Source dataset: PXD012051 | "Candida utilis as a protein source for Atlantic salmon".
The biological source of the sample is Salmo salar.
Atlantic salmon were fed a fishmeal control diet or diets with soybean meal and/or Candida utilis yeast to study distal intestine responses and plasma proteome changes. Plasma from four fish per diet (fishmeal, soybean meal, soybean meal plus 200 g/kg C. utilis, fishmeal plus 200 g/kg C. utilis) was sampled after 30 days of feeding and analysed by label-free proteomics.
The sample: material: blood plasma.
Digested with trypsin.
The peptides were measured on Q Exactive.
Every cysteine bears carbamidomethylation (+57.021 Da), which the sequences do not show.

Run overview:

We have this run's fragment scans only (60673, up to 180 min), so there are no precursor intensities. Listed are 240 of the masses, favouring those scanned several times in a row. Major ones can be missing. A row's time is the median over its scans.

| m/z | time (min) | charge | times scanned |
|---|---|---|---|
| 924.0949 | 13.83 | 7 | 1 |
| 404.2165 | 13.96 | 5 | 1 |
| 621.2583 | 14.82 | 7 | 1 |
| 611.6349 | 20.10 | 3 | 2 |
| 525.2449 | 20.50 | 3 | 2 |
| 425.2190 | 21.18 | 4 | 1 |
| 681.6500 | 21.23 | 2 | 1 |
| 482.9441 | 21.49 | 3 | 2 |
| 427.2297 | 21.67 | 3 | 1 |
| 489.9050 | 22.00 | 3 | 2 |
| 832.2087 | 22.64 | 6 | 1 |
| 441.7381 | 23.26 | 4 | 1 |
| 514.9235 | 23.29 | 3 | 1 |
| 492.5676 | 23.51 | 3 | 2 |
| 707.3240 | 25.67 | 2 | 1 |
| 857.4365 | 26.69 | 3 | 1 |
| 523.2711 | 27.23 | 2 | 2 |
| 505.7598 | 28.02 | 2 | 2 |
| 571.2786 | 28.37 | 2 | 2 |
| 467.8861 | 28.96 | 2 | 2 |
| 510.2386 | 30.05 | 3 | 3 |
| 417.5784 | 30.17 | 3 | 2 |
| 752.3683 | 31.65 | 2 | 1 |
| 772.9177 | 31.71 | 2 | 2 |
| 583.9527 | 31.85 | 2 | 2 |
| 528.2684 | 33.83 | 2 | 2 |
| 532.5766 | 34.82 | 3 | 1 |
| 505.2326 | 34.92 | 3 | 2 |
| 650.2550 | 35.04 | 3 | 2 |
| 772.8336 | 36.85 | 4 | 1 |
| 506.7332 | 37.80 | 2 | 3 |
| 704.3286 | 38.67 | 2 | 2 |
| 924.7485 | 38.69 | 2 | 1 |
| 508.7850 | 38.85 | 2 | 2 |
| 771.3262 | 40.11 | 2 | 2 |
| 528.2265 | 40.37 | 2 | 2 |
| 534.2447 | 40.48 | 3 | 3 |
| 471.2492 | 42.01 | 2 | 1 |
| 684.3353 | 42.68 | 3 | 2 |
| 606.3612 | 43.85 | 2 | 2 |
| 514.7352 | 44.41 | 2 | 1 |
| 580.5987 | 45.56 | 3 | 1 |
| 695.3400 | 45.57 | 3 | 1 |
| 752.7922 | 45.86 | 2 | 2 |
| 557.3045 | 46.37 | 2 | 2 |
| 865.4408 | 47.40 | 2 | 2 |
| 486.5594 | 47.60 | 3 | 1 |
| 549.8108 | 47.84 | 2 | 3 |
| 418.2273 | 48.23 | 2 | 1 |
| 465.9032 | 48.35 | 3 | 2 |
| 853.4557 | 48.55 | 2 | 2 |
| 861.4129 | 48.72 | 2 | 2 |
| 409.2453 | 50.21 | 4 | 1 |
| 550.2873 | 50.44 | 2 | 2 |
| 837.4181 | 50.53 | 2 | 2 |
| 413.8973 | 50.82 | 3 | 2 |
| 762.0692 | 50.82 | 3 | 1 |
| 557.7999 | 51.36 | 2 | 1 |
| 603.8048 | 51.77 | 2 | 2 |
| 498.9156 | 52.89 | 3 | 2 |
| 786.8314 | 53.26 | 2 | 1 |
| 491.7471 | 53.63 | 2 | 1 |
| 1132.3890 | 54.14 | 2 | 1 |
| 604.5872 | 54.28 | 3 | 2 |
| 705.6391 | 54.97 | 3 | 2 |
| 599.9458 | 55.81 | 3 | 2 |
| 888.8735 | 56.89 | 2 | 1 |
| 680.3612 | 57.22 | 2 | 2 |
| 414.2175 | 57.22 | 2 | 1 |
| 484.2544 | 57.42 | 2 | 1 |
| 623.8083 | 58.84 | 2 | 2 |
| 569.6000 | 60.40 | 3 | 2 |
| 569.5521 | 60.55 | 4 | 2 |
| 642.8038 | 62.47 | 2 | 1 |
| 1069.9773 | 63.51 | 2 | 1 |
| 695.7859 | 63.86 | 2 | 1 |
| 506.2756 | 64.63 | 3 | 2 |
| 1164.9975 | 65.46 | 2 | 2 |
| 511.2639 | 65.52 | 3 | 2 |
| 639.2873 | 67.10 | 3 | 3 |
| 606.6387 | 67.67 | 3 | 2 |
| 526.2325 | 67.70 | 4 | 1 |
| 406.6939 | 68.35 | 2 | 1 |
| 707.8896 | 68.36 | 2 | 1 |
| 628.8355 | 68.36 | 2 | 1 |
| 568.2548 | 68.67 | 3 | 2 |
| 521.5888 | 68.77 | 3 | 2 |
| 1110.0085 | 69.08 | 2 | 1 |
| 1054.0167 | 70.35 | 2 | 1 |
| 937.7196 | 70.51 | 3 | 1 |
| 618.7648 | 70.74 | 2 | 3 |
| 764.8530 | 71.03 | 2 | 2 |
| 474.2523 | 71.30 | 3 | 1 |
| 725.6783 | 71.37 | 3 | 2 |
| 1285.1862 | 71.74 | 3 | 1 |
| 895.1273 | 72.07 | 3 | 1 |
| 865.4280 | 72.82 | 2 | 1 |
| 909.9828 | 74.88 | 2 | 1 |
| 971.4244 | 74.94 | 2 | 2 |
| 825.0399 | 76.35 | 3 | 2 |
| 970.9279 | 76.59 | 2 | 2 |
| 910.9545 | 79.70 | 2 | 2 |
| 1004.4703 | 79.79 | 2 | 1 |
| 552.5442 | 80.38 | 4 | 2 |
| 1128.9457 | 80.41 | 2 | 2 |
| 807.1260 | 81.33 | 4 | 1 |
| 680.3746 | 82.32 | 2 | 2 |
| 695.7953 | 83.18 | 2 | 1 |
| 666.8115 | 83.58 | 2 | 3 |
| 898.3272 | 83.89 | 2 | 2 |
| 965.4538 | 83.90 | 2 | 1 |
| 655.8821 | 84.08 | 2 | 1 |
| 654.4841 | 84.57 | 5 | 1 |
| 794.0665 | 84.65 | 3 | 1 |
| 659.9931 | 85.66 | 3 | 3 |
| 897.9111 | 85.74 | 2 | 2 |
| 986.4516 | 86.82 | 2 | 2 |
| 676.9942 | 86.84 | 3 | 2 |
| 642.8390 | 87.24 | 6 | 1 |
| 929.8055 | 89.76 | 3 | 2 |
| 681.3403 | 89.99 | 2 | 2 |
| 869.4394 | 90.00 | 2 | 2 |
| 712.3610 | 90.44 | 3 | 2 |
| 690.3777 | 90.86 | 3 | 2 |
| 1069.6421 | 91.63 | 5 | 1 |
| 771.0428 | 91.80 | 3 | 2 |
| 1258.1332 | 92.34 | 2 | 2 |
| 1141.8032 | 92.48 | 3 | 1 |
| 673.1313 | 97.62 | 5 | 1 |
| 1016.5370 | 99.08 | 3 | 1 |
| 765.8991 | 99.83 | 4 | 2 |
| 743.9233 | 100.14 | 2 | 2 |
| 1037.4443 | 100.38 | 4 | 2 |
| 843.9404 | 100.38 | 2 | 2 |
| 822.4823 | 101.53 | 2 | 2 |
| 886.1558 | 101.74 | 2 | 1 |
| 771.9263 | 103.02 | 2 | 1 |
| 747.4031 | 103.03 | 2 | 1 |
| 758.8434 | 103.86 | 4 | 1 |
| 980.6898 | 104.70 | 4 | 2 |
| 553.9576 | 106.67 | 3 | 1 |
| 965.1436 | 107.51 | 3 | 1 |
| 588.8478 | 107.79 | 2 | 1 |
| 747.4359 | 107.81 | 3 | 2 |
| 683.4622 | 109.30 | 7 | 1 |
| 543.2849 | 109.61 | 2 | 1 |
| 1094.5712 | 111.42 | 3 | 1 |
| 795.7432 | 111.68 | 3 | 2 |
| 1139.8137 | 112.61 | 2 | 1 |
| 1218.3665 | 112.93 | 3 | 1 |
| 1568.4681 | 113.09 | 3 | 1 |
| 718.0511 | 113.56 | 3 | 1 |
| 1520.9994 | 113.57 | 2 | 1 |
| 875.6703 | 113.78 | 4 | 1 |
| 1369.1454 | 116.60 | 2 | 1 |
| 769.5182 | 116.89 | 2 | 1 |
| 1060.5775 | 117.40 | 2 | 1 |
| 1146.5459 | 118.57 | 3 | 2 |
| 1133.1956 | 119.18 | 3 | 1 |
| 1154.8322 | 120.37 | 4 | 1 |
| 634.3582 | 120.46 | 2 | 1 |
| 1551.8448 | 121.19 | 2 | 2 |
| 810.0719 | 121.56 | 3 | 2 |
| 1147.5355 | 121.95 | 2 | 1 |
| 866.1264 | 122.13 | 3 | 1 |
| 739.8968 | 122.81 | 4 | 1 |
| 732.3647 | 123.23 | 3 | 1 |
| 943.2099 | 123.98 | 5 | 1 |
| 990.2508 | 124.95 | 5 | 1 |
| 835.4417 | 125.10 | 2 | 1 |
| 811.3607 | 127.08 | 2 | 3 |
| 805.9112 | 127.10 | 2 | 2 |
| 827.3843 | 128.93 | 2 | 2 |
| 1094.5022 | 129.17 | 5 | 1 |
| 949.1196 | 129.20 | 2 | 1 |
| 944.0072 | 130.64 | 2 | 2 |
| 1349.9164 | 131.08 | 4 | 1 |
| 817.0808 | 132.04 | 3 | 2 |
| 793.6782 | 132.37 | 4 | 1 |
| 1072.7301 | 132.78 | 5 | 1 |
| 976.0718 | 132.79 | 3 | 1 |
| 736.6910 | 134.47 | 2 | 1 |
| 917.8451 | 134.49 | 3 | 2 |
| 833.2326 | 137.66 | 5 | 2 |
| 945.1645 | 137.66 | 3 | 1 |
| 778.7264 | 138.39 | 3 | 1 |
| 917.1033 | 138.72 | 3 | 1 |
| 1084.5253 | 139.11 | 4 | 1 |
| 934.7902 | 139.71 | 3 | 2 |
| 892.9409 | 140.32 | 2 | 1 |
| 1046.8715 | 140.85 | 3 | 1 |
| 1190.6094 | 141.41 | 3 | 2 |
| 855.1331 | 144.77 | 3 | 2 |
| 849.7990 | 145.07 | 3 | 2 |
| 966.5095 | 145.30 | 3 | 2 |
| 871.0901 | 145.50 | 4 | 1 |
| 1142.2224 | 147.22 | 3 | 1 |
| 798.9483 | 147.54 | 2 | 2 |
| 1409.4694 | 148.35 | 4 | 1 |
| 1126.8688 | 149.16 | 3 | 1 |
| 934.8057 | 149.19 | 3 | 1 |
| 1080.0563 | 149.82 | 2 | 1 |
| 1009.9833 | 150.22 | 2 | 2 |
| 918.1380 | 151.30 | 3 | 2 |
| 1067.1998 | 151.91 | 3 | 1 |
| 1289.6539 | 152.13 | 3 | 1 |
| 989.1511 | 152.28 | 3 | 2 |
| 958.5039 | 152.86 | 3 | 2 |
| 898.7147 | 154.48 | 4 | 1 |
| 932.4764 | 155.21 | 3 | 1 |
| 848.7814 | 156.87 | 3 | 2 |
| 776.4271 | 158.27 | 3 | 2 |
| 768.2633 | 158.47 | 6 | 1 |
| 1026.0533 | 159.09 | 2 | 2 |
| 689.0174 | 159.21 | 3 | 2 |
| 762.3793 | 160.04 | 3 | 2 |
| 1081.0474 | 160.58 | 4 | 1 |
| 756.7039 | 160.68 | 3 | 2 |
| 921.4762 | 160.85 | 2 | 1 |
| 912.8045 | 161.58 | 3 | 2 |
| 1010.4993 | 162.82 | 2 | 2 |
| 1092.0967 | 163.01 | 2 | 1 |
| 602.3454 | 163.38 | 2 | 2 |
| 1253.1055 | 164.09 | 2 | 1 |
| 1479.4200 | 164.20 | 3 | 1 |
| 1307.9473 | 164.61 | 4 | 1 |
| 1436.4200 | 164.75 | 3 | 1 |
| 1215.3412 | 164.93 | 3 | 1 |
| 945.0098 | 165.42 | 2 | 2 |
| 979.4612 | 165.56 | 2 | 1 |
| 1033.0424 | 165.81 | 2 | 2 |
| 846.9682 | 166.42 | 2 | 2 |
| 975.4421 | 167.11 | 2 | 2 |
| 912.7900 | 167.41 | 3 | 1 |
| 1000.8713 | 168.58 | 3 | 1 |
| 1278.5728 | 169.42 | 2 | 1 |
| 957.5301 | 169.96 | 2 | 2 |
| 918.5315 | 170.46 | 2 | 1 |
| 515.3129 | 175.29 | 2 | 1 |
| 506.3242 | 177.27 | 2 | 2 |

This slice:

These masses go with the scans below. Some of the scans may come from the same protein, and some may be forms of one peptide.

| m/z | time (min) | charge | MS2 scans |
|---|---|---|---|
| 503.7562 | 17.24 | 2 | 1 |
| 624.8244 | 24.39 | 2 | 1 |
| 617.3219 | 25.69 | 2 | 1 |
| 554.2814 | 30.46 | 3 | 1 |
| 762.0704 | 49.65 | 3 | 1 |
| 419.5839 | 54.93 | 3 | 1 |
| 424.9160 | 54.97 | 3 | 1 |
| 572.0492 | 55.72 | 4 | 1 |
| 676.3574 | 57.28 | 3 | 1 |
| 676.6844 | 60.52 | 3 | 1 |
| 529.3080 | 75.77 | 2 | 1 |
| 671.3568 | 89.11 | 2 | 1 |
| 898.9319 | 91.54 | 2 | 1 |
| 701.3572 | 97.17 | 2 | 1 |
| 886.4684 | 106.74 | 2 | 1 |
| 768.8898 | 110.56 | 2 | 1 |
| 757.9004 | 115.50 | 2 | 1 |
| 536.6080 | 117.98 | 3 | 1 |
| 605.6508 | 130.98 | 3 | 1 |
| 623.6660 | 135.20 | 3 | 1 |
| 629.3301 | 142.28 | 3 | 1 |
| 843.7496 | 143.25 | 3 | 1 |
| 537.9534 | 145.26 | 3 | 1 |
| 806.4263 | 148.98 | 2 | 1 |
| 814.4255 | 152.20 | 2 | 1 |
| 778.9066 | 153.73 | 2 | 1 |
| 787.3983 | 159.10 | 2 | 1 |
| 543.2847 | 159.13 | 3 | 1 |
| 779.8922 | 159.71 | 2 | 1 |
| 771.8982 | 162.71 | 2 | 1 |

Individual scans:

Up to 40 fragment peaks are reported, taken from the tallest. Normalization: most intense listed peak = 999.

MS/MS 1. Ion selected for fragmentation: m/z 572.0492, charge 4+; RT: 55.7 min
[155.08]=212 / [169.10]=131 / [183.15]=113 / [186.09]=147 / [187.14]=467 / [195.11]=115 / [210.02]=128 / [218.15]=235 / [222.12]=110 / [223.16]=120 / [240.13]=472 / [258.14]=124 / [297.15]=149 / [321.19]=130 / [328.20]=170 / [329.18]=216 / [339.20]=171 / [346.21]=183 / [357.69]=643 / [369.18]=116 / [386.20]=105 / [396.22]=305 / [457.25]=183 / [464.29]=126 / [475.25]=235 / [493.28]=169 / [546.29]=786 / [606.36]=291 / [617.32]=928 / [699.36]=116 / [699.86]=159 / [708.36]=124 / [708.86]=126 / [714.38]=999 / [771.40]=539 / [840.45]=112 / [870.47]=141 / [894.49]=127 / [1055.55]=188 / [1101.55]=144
Call: EKVGPLTN(+0.98)DFKGQVGPAAEQAK
Probability: 0.95
Annotation:
ion	m/z
internal-GP	155.08
internal-PA	169.10
internal-GQ	186.09
y2	218.15
b2-H2O	240.13
b2	258.14
internal-GPAA	297.15
y3-H2O	328.20
y3-NH3	329.18
b3-H2O	339.20
y3	346.21
y7++	357.69
internal-PAAE	369.18
y8++	386.20
b4-H2O	396.22
y4	475.25
b5-H2O	493.28
y5	546.29
b6-H2O	606.36
y6	617.32
b13-H2O++	699.36
b13-H2O++ isotope	699.86
b13++	708.36
b13++ isotope	708.86
y7	714.38
y8	771.40
b8	840.45
y9	870.47
y11	1055.55

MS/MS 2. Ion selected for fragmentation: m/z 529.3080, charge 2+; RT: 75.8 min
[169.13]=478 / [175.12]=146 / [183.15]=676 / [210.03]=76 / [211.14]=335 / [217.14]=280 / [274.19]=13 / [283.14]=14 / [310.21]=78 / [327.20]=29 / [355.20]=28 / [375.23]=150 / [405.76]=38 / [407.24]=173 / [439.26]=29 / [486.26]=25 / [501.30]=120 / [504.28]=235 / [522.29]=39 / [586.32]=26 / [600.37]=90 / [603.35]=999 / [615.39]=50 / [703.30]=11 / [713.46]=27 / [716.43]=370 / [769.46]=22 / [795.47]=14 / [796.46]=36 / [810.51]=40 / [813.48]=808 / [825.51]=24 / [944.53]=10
Call: LMPIVETVR
Probability: 0.99
Annotation:
ion	m/z
y1	175.12
internal-PI-CO	183.15
internal-PI	211.14
a2	217.14
y2	274.19
internal-PIV	310.21
y3	375.23
y7++	407.24
internal-PIVE	439.26
y4-H2O	486.26
y4	504.28
y5-NH3	586.32
y5	603.35
y6	716.43
y7-H2O	795.47
y7-NH3	796.46
y7	813.48
y8	944.53

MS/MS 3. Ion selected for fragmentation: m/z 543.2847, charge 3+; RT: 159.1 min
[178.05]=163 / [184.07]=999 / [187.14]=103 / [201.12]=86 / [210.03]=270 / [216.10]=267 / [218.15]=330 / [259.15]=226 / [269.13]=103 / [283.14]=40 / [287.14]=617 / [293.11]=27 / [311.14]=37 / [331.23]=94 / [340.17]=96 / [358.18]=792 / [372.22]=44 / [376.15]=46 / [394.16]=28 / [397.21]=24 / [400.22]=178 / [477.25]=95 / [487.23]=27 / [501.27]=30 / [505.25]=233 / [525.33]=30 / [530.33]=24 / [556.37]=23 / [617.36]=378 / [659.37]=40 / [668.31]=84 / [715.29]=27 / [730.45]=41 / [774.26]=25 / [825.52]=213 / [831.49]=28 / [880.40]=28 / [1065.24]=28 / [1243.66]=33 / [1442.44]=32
Call: (+26.02)-LM(+15.99)AFYETISQAIKA
Probability: 0.90
Annotation:
ion	m/z
y2-NH3	201.12
internal-SQ	216.10
y2	218.15
a2	259.15
b2-H2O	269.13
internal-FY-CO	283.14
internal-SQA	287.14
internal-YE	293.11
internal-FY	311.14
y3	331.23
b3-H2O	340.17
b3	358.18
internal-YET-H2O	376.15
internal-YET	394.16
internal-ISQA	400.22
a4	477.25
b4-H2O	487.23
b4	505.25
y5	530.33
y6	617.36
b5	668.31
y7	730.45
y8	831.49
b7-H2O	880.40

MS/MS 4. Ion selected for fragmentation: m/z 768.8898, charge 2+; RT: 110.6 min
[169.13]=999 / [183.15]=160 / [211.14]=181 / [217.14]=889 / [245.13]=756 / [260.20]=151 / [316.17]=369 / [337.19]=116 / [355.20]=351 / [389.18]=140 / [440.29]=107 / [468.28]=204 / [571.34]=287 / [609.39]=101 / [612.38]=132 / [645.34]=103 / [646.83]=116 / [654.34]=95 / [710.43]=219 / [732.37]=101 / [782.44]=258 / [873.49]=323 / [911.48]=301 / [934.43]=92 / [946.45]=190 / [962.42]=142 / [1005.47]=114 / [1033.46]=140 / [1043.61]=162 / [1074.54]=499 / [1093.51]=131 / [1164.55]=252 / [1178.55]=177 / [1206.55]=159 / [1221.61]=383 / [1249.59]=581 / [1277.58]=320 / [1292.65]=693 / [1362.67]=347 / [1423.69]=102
Call: LMAFYETISQAIK plus a sodium ion in place of a proton (+21.982 Da), site not determined
Probability: 0.90
Annotation:
ion	m/z
a2	217.14
b2	245.13
y2	260.20
b3	316.17
y11++	646.83
y8	911.48
y9	1074.54
a10	1178.55
b10	1206.55
y10	1221.61
a11	1249.59
b11	1277.58
y11	1292.65
y12	1423.69

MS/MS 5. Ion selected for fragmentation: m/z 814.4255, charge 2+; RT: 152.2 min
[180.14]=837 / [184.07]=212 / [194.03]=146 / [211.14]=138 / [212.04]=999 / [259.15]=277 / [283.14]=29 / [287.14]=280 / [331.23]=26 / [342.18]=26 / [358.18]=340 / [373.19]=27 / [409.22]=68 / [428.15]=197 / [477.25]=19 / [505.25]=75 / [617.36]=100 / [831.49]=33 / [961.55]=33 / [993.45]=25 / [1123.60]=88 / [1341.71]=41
Call: (+42.01)-LMAFYETISQAIKA
Probability: 0.35
Annotation:
ion	m/z
a2	259.15
b2	287.14
y3	331.23
b3	358.18
a4	477.25
b4	505.25
y6	617.36
y8	831.49
y10	1123.60
y12	1341.71

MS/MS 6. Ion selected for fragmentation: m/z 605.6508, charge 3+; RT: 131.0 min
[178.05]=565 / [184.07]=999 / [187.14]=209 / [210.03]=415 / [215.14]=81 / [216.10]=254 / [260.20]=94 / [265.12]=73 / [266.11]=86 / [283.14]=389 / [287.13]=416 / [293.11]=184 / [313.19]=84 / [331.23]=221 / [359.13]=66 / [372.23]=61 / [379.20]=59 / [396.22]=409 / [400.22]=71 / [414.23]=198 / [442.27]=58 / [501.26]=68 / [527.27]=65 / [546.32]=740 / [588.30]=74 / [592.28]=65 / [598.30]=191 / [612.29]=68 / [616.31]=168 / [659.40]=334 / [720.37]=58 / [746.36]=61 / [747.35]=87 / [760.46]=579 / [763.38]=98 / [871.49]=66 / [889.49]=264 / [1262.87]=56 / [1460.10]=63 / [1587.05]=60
Call: (+43.01)-EKLMAFYETISQAIK
Probability: 0.80
Other candidates: EK(+43.01)LMAFYETISQAIK (0.05)
The doubt is over which residue is modified.
Annotation for the first candidate:
ion	m/z
internal-TI-CO	187.14
internal-TI	215.14
internal-SQ	216.10
y2	260.20
internal-YE-CO	265.12
b2-H2O	283.14
internal-SQA	287.13
internal-YE	293.11
internal-QAI	313.19
y3	331.23
b3-H2O	396.22
internal-ISQA	400.22
b3	414.23
y4-NH3	442.27
b4-H2O	527.27
y5	546.32
b5-H2O	598.30
b5	616.31
y6	659.40
b6-NH3	746.36
y7	760.46
b6	763.38
y8-H2O	871.49
y8	889.49

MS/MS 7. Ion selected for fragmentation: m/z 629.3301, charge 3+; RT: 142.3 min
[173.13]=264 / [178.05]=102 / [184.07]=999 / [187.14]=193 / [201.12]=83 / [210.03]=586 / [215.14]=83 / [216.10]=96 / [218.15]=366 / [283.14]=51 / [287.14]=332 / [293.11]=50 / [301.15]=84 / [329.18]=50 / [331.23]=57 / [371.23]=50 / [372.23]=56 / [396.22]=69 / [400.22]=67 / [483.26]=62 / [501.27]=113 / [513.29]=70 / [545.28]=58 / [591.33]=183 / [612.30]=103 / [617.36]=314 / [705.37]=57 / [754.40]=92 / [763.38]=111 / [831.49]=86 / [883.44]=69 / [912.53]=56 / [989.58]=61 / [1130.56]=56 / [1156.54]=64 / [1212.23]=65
Against scan 3, this peptide measures about 258.14 Da heavier. The peaks in common include that scan's y2, y3, y6 and y8. Shifted by that mass: scan 3's b4 to 763.38 (b6 here).
Call: (+43.01)-EKLMAFYETISQAIKA
Probability: 0.85
Annotation:
ion	m/z
y2-NH3	201.12
y2	218.15
b2-H2O	283.14
internal-SQA	287.14
b2	301.15
internal-ISQ	329.18
y3	331.23
b3-H2O	396.22
internal-ISQA	400.22
b4	545.28
y6	617.36
b6	763.38
y8	831.49
b9	1156.54

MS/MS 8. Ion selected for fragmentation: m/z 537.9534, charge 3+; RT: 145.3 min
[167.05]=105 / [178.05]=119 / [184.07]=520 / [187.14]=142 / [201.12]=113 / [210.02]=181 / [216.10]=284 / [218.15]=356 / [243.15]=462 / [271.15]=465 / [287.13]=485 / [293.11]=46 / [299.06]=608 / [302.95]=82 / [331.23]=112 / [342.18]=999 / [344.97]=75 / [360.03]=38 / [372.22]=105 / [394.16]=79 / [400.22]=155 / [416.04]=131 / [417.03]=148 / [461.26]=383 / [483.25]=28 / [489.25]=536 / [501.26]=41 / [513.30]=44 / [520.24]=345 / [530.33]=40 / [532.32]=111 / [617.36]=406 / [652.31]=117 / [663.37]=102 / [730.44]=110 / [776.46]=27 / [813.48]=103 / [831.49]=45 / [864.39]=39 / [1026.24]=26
Against scan 3, this peptide measures about 15.99 Da lighter. Shared peaks include that scan's y2, y3, y5, y6, y7 and y8. Moved by the same mass: scan 3's b3 to 342.18, b4 to 489.25, b5 to 652.31.
Call: (+26.02)-LMAFYETISQAIKA
Probability: 0.90
Annotation:
ion	m/z
y2-NH3	201.12
internal-SQ	216.10
y2	218.15
a2	243.15
b2	271.15
internal-SQA	287.13
internal-YE	293.11
y3	331.23
b3	342.18
internal-YET	394.16
internal-ISQA	400.22
a4	461.26
b4	489.25
y5-NH3	513.30
y5	530.33
y6	617.36
b5	652.31
y7	730.44
y8-H2O	813.48
y8	831.49
b7-H2O	864.39

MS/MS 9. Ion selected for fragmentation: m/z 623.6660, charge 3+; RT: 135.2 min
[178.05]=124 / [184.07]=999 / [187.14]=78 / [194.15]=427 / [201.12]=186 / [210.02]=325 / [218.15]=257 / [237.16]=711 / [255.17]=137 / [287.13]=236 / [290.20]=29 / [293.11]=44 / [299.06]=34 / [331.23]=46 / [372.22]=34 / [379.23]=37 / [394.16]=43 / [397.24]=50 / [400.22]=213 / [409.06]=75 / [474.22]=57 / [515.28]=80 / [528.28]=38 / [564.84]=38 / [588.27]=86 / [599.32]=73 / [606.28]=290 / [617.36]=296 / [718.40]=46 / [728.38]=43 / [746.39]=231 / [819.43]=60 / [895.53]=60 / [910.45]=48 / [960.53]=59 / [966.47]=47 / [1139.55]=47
Relative to scan 8, this peptide measures about 257.14 Da heavier. Shared peaks include scan 8's y2, y3 and y6. Shifted by that mass: that scan's b2 to 528.28 (b4 here), b3 to 599.32 (b5 here), b4 to 746.39 (b6 here).
Call: (+26.02)-EKLMAFYETISQAIKA
Probability: 0.85
Annotation:
ion	m/z
y2-NH3	201.12
y2	218.15
internal-SQA	287.13
y3	331.23
b3-H2O	379.23
b3	397.24
internal-ISQA	400.22
b4	528.28
b5	599.32
y6	617.36
b6-H2O	728.38
b6	746.39
y9	960.53
b9	1139.55

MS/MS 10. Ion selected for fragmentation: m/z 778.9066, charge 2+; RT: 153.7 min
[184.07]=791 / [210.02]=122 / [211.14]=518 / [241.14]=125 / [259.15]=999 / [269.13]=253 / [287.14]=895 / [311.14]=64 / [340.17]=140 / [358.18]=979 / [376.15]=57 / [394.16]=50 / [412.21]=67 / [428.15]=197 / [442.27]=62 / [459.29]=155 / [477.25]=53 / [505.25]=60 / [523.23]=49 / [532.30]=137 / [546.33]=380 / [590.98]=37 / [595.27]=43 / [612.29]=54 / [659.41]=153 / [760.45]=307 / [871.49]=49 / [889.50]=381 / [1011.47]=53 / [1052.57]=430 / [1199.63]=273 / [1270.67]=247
Compared with scan 3, the neutral mass is about 71.03 Da lighter. Shared peaks include that scan's b3 and b4. Shifted by that mass: that scan's y5 to 459.29 (y4 here), y6 to 546.33 (y5 here), y7 to 659.41 (y6 here), y8 to 760.45 (y7 here).
Call: (+42.01)-LMAFYETISQAIK
Probability: 0.80
Annotation:
ion	m/z
a2	259.15
b2-H2O	269.13
b2	287.14
internal-FY	311.14
b3-H2O	340.17
b3	358.18
internal-YET-H2O	376.15
internal-YET	394.16
y4-NH3	442.27
y4	459.29
a4	477.25
b4	505.25
y5	546.33
y6	659.41
y7	760.45
y8-H2O	871.49
y8	889.50
b8	1011.47
y9	1052.57
y10	1199.63
y11	1270.67

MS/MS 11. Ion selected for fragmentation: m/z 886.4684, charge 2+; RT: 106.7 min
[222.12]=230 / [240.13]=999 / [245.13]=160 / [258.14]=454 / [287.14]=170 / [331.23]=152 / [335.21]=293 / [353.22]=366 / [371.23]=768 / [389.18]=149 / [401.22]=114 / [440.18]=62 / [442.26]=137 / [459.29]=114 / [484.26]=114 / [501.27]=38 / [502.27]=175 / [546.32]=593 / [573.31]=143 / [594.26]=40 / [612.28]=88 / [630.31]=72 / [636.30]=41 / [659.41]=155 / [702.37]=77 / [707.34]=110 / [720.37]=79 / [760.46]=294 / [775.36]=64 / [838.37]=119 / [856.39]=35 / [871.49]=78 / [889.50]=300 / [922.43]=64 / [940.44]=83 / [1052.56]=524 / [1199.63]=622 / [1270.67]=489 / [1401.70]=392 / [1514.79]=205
Call: EKLMAFYETISQAIK
Probability: 0.99
Annotation:
ion	m/z
b2-H2O	240.13
internal-LM	245.13
b2	258.14
internal-SQA	287.14
y3	331.23
b3-H2O	353.22
b3	371.23
internal-FYE	440.18
y4-NH3	442.26
y4	459.29
b4-H2O	484.26
b4	502.27
y5	546.32
b5	573.31
y6	659.41
b6-H2O	702.37
b6	720.37
y7	760.46
y8-H2O	871.49
y8	889.50
y9	1052.56
y10	1199.63
y11	1270.67
y12	1401.70
y13	1514.79

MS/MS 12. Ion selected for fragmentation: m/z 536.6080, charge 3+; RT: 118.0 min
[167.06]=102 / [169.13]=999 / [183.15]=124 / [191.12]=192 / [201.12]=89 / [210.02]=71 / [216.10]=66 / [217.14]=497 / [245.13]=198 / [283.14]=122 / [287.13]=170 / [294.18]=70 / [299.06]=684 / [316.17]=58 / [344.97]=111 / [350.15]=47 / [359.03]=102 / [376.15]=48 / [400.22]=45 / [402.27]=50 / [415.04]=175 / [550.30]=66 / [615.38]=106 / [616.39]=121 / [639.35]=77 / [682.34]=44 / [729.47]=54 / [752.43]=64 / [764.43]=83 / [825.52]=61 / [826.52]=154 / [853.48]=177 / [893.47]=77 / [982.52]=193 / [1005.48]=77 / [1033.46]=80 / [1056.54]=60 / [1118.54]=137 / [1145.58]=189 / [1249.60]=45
Call: unidentified

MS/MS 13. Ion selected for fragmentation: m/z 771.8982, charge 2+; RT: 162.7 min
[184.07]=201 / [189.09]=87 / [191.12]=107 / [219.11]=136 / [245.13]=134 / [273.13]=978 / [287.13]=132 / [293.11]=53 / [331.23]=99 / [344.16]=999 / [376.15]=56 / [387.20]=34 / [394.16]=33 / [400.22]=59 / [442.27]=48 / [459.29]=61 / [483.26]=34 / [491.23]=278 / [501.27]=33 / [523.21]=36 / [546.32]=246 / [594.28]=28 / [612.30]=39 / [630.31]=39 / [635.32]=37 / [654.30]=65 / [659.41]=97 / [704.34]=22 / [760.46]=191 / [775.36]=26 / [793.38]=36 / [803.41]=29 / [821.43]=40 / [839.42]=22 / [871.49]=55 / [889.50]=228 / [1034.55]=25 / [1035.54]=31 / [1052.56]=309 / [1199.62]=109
Compared with scan 11, the neutral mass is about 229.14 Da lighter. Recurring here: scan 11's y3, y4, y5, y6, y7, y8, y9 and y10. Moved by the same mass: scan 11's b4 to 273.13 (b2 here), b5 to 344.16 (b3 here), b6 to 491.23 (b4 here).
Call: (+27.99)-LMAFYETISQAIK
Probability: 0.90
Annotation:
ion	m/z
internal-AF-CO	191.12
internal-AF	219.11
a2	245.13
b2	273.13
internal-SQA	287.13
internal-YE	293.11
y3	331.23
b3	344.16
internal-YET-H2O	376.15
internal-YET	394.16
internal-ISQA	400.22
y4-NH3	442.27
y4	459.29
b4	491.23
y5	546.32
b5	654.30
y6	659.41
y7	760.46
y8-H2O	871.49
y8	889.50
y9-H2O	1034.55
y9-NH3	1035.54
y9	1052.56
y10	1199.62

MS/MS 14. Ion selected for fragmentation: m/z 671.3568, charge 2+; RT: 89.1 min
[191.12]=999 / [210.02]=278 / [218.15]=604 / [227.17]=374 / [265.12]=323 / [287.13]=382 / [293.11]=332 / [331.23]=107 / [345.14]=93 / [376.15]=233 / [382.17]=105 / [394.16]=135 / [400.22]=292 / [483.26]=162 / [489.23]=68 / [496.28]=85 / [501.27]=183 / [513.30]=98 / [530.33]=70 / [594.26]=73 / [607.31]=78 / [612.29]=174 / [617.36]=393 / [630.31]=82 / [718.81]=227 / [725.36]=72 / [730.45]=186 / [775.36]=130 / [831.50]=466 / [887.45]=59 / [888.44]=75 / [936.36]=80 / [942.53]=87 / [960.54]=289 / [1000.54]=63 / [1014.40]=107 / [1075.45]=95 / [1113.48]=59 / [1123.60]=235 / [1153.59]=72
Against scan 8, this peptide measures about 270.14 Da lighter. Shared peaks include scan 8's y2, y3, y5, y6 and y7.
Call: AFYETISQAIKA
Probability: 0.99
Annotation:
ion	m/z
a2	191.12
y2	218.15
internal-YE-CO	265.12
internal-SQA	287.13
internal-YE	293.11
y3	331.23
internal-YET-H2O	376.15
internal-YET	394.16
internal-ISQA	400.22
y5-NH3	513.30
y5	530.33
b5-H2O	594.26
y6	617.36
y7	730.45
y9	960.54
y10	1123.60

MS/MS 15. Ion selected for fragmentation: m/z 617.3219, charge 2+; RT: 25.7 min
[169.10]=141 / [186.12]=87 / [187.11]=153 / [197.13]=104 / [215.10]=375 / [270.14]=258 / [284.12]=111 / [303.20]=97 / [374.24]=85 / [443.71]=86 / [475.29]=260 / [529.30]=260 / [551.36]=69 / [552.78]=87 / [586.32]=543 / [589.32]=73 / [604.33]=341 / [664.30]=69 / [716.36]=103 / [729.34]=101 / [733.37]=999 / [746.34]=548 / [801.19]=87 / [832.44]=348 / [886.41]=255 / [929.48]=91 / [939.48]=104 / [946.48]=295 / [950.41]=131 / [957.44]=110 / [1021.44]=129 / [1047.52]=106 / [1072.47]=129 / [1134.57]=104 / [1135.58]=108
Call: VSTNVEETK(+27.99)AK
Probability: 0.85
Annotation:
ion	m/z
b2-H2O	169.10
b2	187.11
b3-H2O	270.14
y3	374.24
y4	475.29
y5-H2O	586.32
y5	604.33
y6-NH3	716.36
y6	733.37
y7	832.44
y8	946.48
y9	1047.52
y10	1134.57
y10 isotope	1135.58

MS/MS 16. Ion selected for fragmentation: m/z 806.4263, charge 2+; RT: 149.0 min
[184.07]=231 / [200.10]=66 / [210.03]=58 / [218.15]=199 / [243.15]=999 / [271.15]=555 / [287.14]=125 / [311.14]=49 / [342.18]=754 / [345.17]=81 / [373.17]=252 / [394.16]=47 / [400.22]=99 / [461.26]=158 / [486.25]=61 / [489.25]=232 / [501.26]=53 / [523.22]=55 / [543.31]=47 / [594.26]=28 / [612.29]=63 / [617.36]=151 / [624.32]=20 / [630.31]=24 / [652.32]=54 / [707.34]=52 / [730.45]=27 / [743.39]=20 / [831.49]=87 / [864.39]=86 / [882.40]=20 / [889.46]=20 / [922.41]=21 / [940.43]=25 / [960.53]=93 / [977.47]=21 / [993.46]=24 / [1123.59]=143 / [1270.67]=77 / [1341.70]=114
The same neutral mass as scan 8, in a different charge state, but 4 min later. Recurring here: scan 8's b2, b3, b4, b5, y2, y6, y7 and y8.
Call: (+26.02)-LMAFYETISQAIKA
Probability: 0.90
Annotation:
ion	m/z
internal-QA	200.10
y2	218.15
a2	243.15
b2	271.15
internal-SQA	287.14
internal-FY	311.14
b3	342.18
internal-YET	394.16
internal-ISQA	400.22
a4	461.26
b4	489.25
y6	617.36
a5	624.32
b5	652.32
y7	730.45
y8	831.49
b7-H2O	864.39
b7	882.40
y9	960.53
b8-H2O	977.47
y10	1123.59
y11	1270.67
y12	1341.70

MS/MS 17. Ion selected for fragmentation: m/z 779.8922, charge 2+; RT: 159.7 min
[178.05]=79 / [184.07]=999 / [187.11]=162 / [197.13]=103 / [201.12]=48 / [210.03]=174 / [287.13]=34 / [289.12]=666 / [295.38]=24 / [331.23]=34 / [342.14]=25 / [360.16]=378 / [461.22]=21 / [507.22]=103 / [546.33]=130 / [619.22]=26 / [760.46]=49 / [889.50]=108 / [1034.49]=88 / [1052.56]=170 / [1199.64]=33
Relative to scan 13, the neutral mass is about 15.99 Da heavier. The peaks in common include scan 13's y3, y5, y7, y8, y9 and y10. Moved by the same mass: scan 13's b2 to 289.12, b3 to 360.16, b4 to 507.22.
Call: (+27.99)-LM(+15.99)AFYETISQAIK
Probability: 0.90
Annotation:
ion	m/z
internal-IS	201.12
internal-SQA	287.13
b2	289.12
y3	331.23
b3-H2O	342.14
b3	360.16
b4	507.22
y5	546.33
y7	760.46
y8	889.50
y9	1052.56
y10	1199.64

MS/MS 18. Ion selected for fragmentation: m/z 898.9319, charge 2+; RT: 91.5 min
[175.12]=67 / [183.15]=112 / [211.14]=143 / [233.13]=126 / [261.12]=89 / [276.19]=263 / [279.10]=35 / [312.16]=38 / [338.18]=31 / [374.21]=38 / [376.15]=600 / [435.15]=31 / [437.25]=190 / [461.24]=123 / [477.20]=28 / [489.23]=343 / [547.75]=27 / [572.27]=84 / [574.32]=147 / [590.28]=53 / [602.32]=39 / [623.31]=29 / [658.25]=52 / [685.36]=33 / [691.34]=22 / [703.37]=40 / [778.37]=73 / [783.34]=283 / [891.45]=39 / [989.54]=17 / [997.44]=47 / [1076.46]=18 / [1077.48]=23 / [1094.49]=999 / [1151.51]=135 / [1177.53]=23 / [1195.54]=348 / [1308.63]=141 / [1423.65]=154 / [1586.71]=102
Call: LPYDITPVDCADVYR
Probability: 0.99
Annotation:
ion	m/z
y1	175.12
a2	183.15
b2	211.14
internal-PY-CO	233.13
internal-PY	261.12
internal-YD	279.10
internal-PVD	312.16
y2	338.18
b3	374.21
internal-PYD	376.15
y3	437.25
a4	461.24
b4	489.23
y9++	547.75
a5	574.32
internal-PYDIT	590.28
b5	602.32
y5	623.31
internal-PVDCAD	658.25
b6-H2O	685.36
b6	703.37
y6	783.34
y8	997.44
y9-NH3	1077.48
y9	1094.49
y10-H2O	1177.53
y10	1195.54
y11	1308.63
y12	1423.65
y13	1586.71

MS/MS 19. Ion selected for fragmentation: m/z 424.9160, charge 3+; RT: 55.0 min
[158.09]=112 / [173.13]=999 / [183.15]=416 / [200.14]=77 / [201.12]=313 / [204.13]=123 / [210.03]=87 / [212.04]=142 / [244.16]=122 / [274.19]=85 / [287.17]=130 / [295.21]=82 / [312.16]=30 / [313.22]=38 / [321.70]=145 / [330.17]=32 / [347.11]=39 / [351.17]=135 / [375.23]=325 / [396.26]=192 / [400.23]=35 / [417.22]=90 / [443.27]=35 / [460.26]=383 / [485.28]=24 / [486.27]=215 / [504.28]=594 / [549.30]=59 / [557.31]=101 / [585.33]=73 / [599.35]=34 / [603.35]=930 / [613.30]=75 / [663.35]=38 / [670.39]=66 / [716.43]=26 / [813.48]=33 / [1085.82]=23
Relative to scan 2, the neutral mass is about 215.12 Da heavier. Recurring here: scan 2's y2, y3, y4, y5, y6 and y7.
Call: AKLM(+15.99)PIVETVR
Probability: 0.99
Annotation:
ion	m/z
y1-NH3	158.09
internal-TV-CO	173.13
b2	200.14
internal-TV	201.12
y2	274.19
b3-H2O	295.21
internal-VET-H2O	312.16
b3	313.22
internal-VET	330.17
y3	375.23
b4-CH4SO	396.26
b4	460.26
y4-H2O	486.27
y4	504.28
b5	557.31
y5-H2O	585.33
y5	603.35
b6	670.39
y6	716.43
y7	813.48

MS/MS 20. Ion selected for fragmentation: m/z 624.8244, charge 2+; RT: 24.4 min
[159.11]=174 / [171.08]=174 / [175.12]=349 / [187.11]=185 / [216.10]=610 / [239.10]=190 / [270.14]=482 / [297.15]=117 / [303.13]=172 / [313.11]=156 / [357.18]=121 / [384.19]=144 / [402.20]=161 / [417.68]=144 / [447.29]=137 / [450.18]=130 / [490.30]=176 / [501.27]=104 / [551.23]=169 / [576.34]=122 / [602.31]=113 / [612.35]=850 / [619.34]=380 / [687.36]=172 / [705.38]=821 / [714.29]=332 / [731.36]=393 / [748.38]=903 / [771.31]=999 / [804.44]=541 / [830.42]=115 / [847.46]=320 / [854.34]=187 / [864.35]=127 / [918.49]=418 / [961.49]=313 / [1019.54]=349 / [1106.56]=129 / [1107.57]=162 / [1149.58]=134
Call: VSTNVEETK(+43.01)AK
Probability: 0.50
Other candidates: VSTNVEETKAK(+43.01) (0.40)
The doubt is over which residue is modified.
Annotation for the first candidate:
ion	m/z
a2	159.11
b2	187.11
b3-H2O	270.14
internal-STN	303.13
b4-H2O	384.19
b4	402.20
y4	490.30
b5	501.27
y5-NH3	602.31
y5	619.34
y6-NH3	731.36
y6	748.38
y7-NH3	830.42
y7	847.46
y8	961.49
y10	1149.58

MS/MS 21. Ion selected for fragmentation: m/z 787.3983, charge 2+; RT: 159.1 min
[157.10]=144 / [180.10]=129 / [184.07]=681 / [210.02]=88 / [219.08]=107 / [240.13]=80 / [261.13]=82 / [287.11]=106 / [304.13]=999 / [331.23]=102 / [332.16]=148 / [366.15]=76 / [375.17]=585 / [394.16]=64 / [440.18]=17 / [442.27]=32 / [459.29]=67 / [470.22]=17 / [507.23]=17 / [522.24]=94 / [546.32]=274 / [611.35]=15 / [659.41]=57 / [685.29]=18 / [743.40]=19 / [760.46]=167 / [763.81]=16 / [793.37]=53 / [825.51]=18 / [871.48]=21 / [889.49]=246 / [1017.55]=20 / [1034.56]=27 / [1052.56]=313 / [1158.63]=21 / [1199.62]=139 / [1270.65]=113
Compared with scan 17, this peptide measures about 15.01 Da heavier. The peaks in common include that scan's y3, y5, y7, y8, y9 and y10. Moved by the same mass: scan 17's b2 to 304.13, b3 to 375.17, b4 to 522.24.
Call: (+43.01)-LM(+15.99)AFYETISQAIK
Probability: 0.90
Annotation:
ion	m/z
b1	157.10
internal-M(+15.99)A	219.08
b2-CH4SO	240.13
b2	304.13
y3	331.23
internal-M(+15.99)AF	366.15
b3	375.17
internal-YET	394.16
internal-FYE	440.18
y4-NH3	442.27
y4	459.29
b4	522.24
y5	546.32
y6	659.41
b5	685.29
y7	760.46
y8-H2O	871.48
y8	889.49
y9-H2O	1034.56
y9	1052.56
y10	1199.62
y11	1270.65

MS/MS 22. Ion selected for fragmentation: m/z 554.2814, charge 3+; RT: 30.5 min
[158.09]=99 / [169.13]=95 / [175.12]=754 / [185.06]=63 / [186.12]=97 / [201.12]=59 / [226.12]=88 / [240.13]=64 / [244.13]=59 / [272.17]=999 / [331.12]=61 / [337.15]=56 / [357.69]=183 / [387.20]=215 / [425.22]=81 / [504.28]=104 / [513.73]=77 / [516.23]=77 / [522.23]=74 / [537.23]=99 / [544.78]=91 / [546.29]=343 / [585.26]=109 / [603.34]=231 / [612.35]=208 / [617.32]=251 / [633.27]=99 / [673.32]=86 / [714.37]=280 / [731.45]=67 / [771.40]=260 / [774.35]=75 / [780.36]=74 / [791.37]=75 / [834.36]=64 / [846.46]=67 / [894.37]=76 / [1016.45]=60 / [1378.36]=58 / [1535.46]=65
Against scan 1, the neutral mass is about 624.35 Da lighter. The peaks in common include scan 1's y5, y6, y7, y7++ and y8.
Call: TNDFKGQVGPAAEQAK
Probability: 0.90
Annotation:
ion	m/z
y2-NH3	201.12
internal-GPA	226.12
internal-PAA	240.13
b3	331.12
y7++	357.69
y5	546.29
y6	617.32
y7	714.37
y8	771.40
b7-NH3	774.35
b7	791.37

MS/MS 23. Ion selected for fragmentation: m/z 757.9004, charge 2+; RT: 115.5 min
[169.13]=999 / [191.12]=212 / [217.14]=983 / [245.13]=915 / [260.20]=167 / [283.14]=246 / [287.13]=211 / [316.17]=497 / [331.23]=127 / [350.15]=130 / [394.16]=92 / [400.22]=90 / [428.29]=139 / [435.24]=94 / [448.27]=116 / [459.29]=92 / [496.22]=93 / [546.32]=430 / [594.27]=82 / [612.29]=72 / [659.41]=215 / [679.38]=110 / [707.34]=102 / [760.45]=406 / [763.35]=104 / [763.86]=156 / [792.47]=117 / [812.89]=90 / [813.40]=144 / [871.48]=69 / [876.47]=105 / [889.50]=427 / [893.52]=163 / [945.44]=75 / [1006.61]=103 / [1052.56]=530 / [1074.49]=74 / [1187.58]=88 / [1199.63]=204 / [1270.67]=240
Relative to scan 4, this peptide measures about 21.98 Da lighter. Recurring here: scan 4's b2, b3 and y2. Shifted by that mass: scan 4's y8 to 889.50, y9 to 1052.56, y10 to 1199.63, y11 to 1270.67.
Call: LMAFYETISQAIK
Probability: 0.99
Annotation:
ion	m/z
a2	217.14
b2	245.13
y2	260.20
internal-SQA	287.13
b3	316.17
y3	331.23
internal-MAF	350.15
internal-YET	394.16
internal-ISQA	400.22
y4	459.29
y5	546.32
y6	659.41
y7	760.45
y8-H2O	871.48
y8	889.50
y9	1052.56
y10	1199.63
y11	1270.67

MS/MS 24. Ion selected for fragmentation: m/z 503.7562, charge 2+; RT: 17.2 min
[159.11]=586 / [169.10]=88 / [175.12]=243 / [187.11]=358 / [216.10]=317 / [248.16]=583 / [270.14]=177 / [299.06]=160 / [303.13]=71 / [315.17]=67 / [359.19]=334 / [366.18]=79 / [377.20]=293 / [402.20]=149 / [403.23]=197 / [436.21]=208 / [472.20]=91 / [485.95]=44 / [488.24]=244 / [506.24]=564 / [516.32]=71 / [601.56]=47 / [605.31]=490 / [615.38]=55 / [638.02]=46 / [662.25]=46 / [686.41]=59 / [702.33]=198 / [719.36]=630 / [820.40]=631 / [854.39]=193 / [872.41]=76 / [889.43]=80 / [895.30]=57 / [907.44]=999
Compared with scan 15, this peptide measures about 227.13 Da lighter. Shared peaks include that scan's b2. Moved by the same mass: scan 15's y4 to 248.16 (y2 here), y5 to 377.20 (y3 here), y6 to 506.24 (y4 here), y7 to 605.31 (y5 here), y8 to 719.36 (y6 here).
Call: VSTNVEETK
Probability: 0.99
Annotation:
ion	m/z
a2	159.11
b2-H2O	169.10
b2	187.11
internal-TN	216.10
y2	248.16
b3-H2O	270.14
internal-STN	303.13
internal-TNV	315.17
y3-H2O	359.19
y3	377.20
b4	402.20
internal-NVEE	472.20
y4-H2O	488.24
y4	506.24
y5	605.31
y6-NH3	702.33
y6	719.36
y7	820.40
y8-H2O	889.43
y8	907.44

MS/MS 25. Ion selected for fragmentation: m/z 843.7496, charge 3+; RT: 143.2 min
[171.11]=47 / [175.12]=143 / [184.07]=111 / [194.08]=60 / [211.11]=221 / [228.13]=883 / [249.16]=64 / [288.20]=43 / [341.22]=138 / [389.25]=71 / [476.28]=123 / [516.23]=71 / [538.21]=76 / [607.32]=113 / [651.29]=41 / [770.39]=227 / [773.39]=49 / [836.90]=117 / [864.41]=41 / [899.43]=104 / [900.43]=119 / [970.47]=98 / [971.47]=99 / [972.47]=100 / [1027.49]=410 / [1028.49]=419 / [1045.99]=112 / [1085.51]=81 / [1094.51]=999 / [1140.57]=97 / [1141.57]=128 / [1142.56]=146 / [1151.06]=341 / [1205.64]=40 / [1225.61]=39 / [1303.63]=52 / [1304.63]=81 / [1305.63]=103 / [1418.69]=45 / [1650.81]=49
Call: NLLQM(+15.99)TDIYYSPALRNSDLER via the M+1 peak
Probability: 0.55
Annotation:
ion	m/z
y1	175.12
b2-NH3	211.11
b2	228.13
b3	341.22
y18-H2O++	1085.51
y18++	1094.51
y19-NH3++	1142.56
y19++	1151.06

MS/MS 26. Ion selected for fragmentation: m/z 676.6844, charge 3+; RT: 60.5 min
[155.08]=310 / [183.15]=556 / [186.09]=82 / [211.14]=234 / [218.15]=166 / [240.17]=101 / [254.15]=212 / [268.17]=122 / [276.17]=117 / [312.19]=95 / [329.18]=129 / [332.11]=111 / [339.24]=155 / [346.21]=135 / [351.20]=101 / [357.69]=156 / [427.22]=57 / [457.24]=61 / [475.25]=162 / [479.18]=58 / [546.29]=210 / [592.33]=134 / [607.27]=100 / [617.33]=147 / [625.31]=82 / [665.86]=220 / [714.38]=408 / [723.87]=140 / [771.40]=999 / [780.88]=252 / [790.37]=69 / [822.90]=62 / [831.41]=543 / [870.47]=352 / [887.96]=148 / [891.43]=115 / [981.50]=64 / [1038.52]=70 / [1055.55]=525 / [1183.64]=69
Against scan 1, the neutral mass is about 257.14 Da lighter. Shared peaks include scan 1's y4, y5, y6, y7, y7++, y8, y9 and y11.
Call: VGPLTN(+0.98)DFKGQVGPAAEQAK
Probability: 0.90
Annotation:
ion	m/z
internal-GP	155.08
internal-PL-CO	183.15
internal-GQ	186.09
internal-PL	211.14
y2	218.15
b3	254.15
internal-GPL	268.17
internal-FK	276.17
internal-PLT	312.19
y3-NH3	329.18
internal-TN(+0.98)D	332.11
y3	346.21
y7++	357.69
internal-PLTN(+0.98)	427.22
y4-H2O	457.24
y4	475.25
internal-TN(+0.98)DF	479.18
y5	546.29
y12++	592.33
y6	617.33
y13++	665.86
y7	714.38
y8	771.40
y15++	780.88
y16-NH3++	822.90
y16++	831.41
y9	870.47
y17++	887.96
y10-NH3	981.50
y11-NH3	1038.52
y11	1055.55
y12	1183.64

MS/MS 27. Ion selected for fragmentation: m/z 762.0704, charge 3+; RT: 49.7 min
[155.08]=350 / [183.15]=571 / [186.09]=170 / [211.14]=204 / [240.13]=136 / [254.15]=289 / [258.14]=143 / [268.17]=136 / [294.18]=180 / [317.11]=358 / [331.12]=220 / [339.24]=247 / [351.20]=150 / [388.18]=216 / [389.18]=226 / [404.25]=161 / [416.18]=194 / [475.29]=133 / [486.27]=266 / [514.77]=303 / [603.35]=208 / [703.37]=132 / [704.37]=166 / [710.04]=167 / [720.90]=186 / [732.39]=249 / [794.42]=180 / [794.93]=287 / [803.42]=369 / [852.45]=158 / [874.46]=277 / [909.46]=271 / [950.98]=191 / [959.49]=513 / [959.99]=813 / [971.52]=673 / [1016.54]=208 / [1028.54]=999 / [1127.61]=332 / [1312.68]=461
Call: VGPLTNDFKGQVGPAAEQAKEK
Probability: 0.99
Annotation:
ion	m/z
internal-GP	155.08
internal-PL-CO	183.15
internal-GQ	186.09
internal-PL	211.14
internal-PAA	240.13
b3	254.15
y2-H2O	258.14
internal-GPL	268.17
internal-TND	331.12
y3	404.25
y4	475.29
y9++	486.27
y10++	514.77
y5	603.35
y20+++	710.04
y14++	720.90
y6	732.39
y15++	794.42
y15++ isotope	794.93
y7	803.42
y8	874.46
y18-NH3++	950.98
y18++	959.49
y18++ isotope	959.99
y9	971.52
y10	1028.54
y11	1127.61
y13	1312.68

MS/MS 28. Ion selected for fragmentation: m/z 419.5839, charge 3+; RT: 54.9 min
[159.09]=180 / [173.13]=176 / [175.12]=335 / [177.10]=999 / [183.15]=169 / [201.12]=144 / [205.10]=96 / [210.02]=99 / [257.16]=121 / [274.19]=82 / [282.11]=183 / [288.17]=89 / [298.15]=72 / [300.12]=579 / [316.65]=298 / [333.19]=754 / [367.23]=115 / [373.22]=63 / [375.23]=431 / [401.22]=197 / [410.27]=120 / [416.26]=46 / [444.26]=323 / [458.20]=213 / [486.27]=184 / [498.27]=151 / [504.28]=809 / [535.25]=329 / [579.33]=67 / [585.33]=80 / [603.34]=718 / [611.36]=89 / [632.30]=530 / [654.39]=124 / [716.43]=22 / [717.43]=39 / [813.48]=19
Against scan 19, this peptide measures about 16.00 Da lighter. Recurring here: that scan's y2, y3, y4, y5, y6 and y7. Moved by the same mass: scan 19's b4 to 444.26.
Call: AKLMPIVETVR
Probability: 0.99
Annotation:
ion	m/z
y1	175.12
y2-NH3	257.16
y2	274.19
internal-KLM	373.22
y3	375.23
b4	444.26
y4-H2O	486.27
y4	504.28
y5-H2O	585.33
y5	603.34
y6	716.43
y7	813.48

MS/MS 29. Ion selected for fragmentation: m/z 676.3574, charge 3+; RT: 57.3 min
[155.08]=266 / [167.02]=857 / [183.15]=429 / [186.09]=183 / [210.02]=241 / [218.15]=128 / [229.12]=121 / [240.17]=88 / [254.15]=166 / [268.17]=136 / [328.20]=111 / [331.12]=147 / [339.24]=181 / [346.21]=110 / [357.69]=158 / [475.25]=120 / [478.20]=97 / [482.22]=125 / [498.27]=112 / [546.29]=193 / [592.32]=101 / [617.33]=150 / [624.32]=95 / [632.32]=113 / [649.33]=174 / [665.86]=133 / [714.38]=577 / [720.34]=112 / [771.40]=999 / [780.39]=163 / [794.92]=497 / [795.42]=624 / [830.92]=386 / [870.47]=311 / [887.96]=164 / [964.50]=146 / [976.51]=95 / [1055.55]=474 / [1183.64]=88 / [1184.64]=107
Against scan 26, the neutral mass is about 0.98 Da lighter. Recurring here: scan 26's y7, y7++, y8, y9, y11, y12, y12++ and y13++. Shifted by that mass, divided by the ion's charge: that scan's y15++ to 780.39, y16++ to 830.92.
Call: VGPLTNDFKGQVGPAAEQAK
Probability: 0.99
Annotation:
ion	m/z
internal-GP	155.08
internal-GQ	186.09
y2	218.15
b3	254.15
internal-GPL	268.17
y3-H2O	328.20
internal-TND	331.12
y3	346.21
y7++	357.69
y4	475.25
internal-TNDF	478.20
y5	546.29
y12++	592.32
y6	617.33
y18+++	624.32
y13++	665.86
y7	714.38
y8	771.40
y15++	780.39
y16++	830.92
y9	870.47
y19++	964.50
y11	1055.55
y12	1183.64
y12 isotope	1184.64

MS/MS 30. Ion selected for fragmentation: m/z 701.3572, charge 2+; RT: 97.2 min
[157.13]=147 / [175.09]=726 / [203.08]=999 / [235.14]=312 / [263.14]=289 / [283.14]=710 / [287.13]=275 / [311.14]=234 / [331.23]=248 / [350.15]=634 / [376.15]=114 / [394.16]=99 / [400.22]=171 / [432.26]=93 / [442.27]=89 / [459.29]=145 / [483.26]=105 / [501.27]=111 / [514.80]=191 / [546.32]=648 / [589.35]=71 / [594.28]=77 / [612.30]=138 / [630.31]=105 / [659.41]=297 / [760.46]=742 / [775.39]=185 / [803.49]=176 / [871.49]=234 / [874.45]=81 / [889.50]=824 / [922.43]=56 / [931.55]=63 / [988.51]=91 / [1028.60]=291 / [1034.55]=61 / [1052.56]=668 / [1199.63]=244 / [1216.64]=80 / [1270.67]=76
Compared with scan 23, the neutral mass is about 113.09 Da lighter. Shared peaks include scan 23's y4, y5, y6, y7, y8, y9, y10 and y11. Shifted by that mass: scan 23's b3 to 203.08 (b2 here).
Call: MAFYETISQAIK
Probability: 0.99
Annotation:
ion	m/z
a2	175.09
b2	203.08
internal-FY-CO	283.14
internal-SQA	287.13
internal-FY	311.14
y3	331.23
b3	350.15
internal-YET-H2O	376.15
internal-YET	394.16
internal-ISQA	400.22
y4-NH3	442.27
y4	459.29
y5	546.32
y6	659.41
y7	760.46
y8-H2O	871.49
y8	889.50
y9-H2O	1034.55
y9	1052.56
y10	1199.63
y11	1270.67

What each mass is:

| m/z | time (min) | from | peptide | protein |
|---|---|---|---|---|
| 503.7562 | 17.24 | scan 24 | VSTNVEETK | APOA1 |
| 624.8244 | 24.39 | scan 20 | VSTNVEETK(+43.01)AK (site uncertain) | APOA1 |
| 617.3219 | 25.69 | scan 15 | VSTNVEETK(+27.99)AK | APOA1 |
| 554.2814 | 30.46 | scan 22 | TNDFKGQVGPAAEQAK | APOA1 |
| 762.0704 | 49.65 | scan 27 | VGPLTNDFKGQVGPAAEQAKEK | APOA1 |
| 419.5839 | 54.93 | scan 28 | AKLMPIVETVR | APOA1 |
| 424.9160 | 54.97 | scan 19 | AKLM(+15.99)PIVETVR | APOA1 |
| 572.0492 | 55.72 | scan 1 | EKVGPLTN(+0.98)DFKGQVGPAAEQAK | APOA1 |
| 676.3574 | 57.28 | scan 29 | VGPLTNDFKGQVGPAAEQAK | APOA1 |
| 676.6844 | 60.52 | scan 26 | VGPLTN(+0.98)DFKGQVGPAAEQAK | APOA1 |
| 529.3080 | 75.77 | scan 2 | LMPIVETVR | APOA1 |
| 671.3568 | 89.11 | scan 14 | AFYETISQAIKA | APOA1 |
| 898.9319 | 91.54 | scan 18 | LPYDITPVDCADVYR | MFAP4 |
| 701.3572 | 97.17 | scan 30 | MAFYETISQAIK | APOA1 |
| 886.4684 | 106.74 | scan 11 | EKLMAFYETISQAIK | APOA1 |
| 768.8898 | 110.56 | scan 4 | LMAFYETISQAIK, carrying a sodium ion in place of a proton (+21.982 Da) at an undetermined site | APOA1 |
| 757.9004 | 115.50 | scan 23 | LMAFYETISQAIK | APOA1 |
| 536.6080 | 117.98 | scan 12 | unknown | - |
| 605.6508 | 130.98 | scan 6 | (+43.01)-EKLMAFYETISQAIK (site uncertain) | APOA1 |
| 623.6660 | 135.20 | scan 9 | (+26.02)-EKLMAFYETISQAIKA | APOA1 |
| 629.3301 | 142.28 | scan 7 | (+43.01)-EKLMAFYETISQAIKA | APOA1 |
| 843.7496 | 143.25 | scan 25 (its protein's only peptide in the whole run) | NLLQM(+15.99)TDIYYSPALRNSDLER via the M+1 peak (uncertain) | Protein HEG isoform X1 (A0A1S3NZ72), if the peptide is right (rests on one peptide) |
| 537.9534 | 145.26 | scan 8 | (+26.02)-LMAFYETISQAIKA | APOA1 |
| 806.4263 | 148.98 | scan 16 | (+26.02)-LMAFYETISQAIKA | APOA1 |
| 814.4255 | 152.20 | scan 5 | (+42.01)-LMAFYETISQAIKA (only a guess) | APOA1, if the peptide is right |
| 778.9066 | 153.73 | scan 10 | (+42.01)-LMAFYETISQAIK (uncertain) | APOA1, if the peptide is right |
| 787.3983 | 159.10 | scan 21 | (+43.01)-LM(+15.99)AFYETISQAIK | APOA1 |
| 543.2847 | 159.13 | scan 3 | (+26.02)-LM(+15.99)AFYETISQAIKA | APOA1 |
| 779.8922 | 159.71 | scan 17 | (+27.99)-LM(+15.99)AFYETISQAIK | APOA1 |
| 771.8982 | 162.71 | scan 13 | (+27.99)-LMAFYETISQAIK | APOA1 |

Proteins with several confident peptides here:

- Scans 1, 2, 3, 4, 6, 7, 8, 9, 11, 13, 14, 15, 16, 17, 19, 20, 21, 22, 23, 24, 26, 27, 28, 29 and 30: 14 peptides of Apolipoprotein A-I (APOA1, B5XBH3). These scans cover residues 172-191 and 225-262 of its 262 residues. Scans 5 and 10 may belong here too.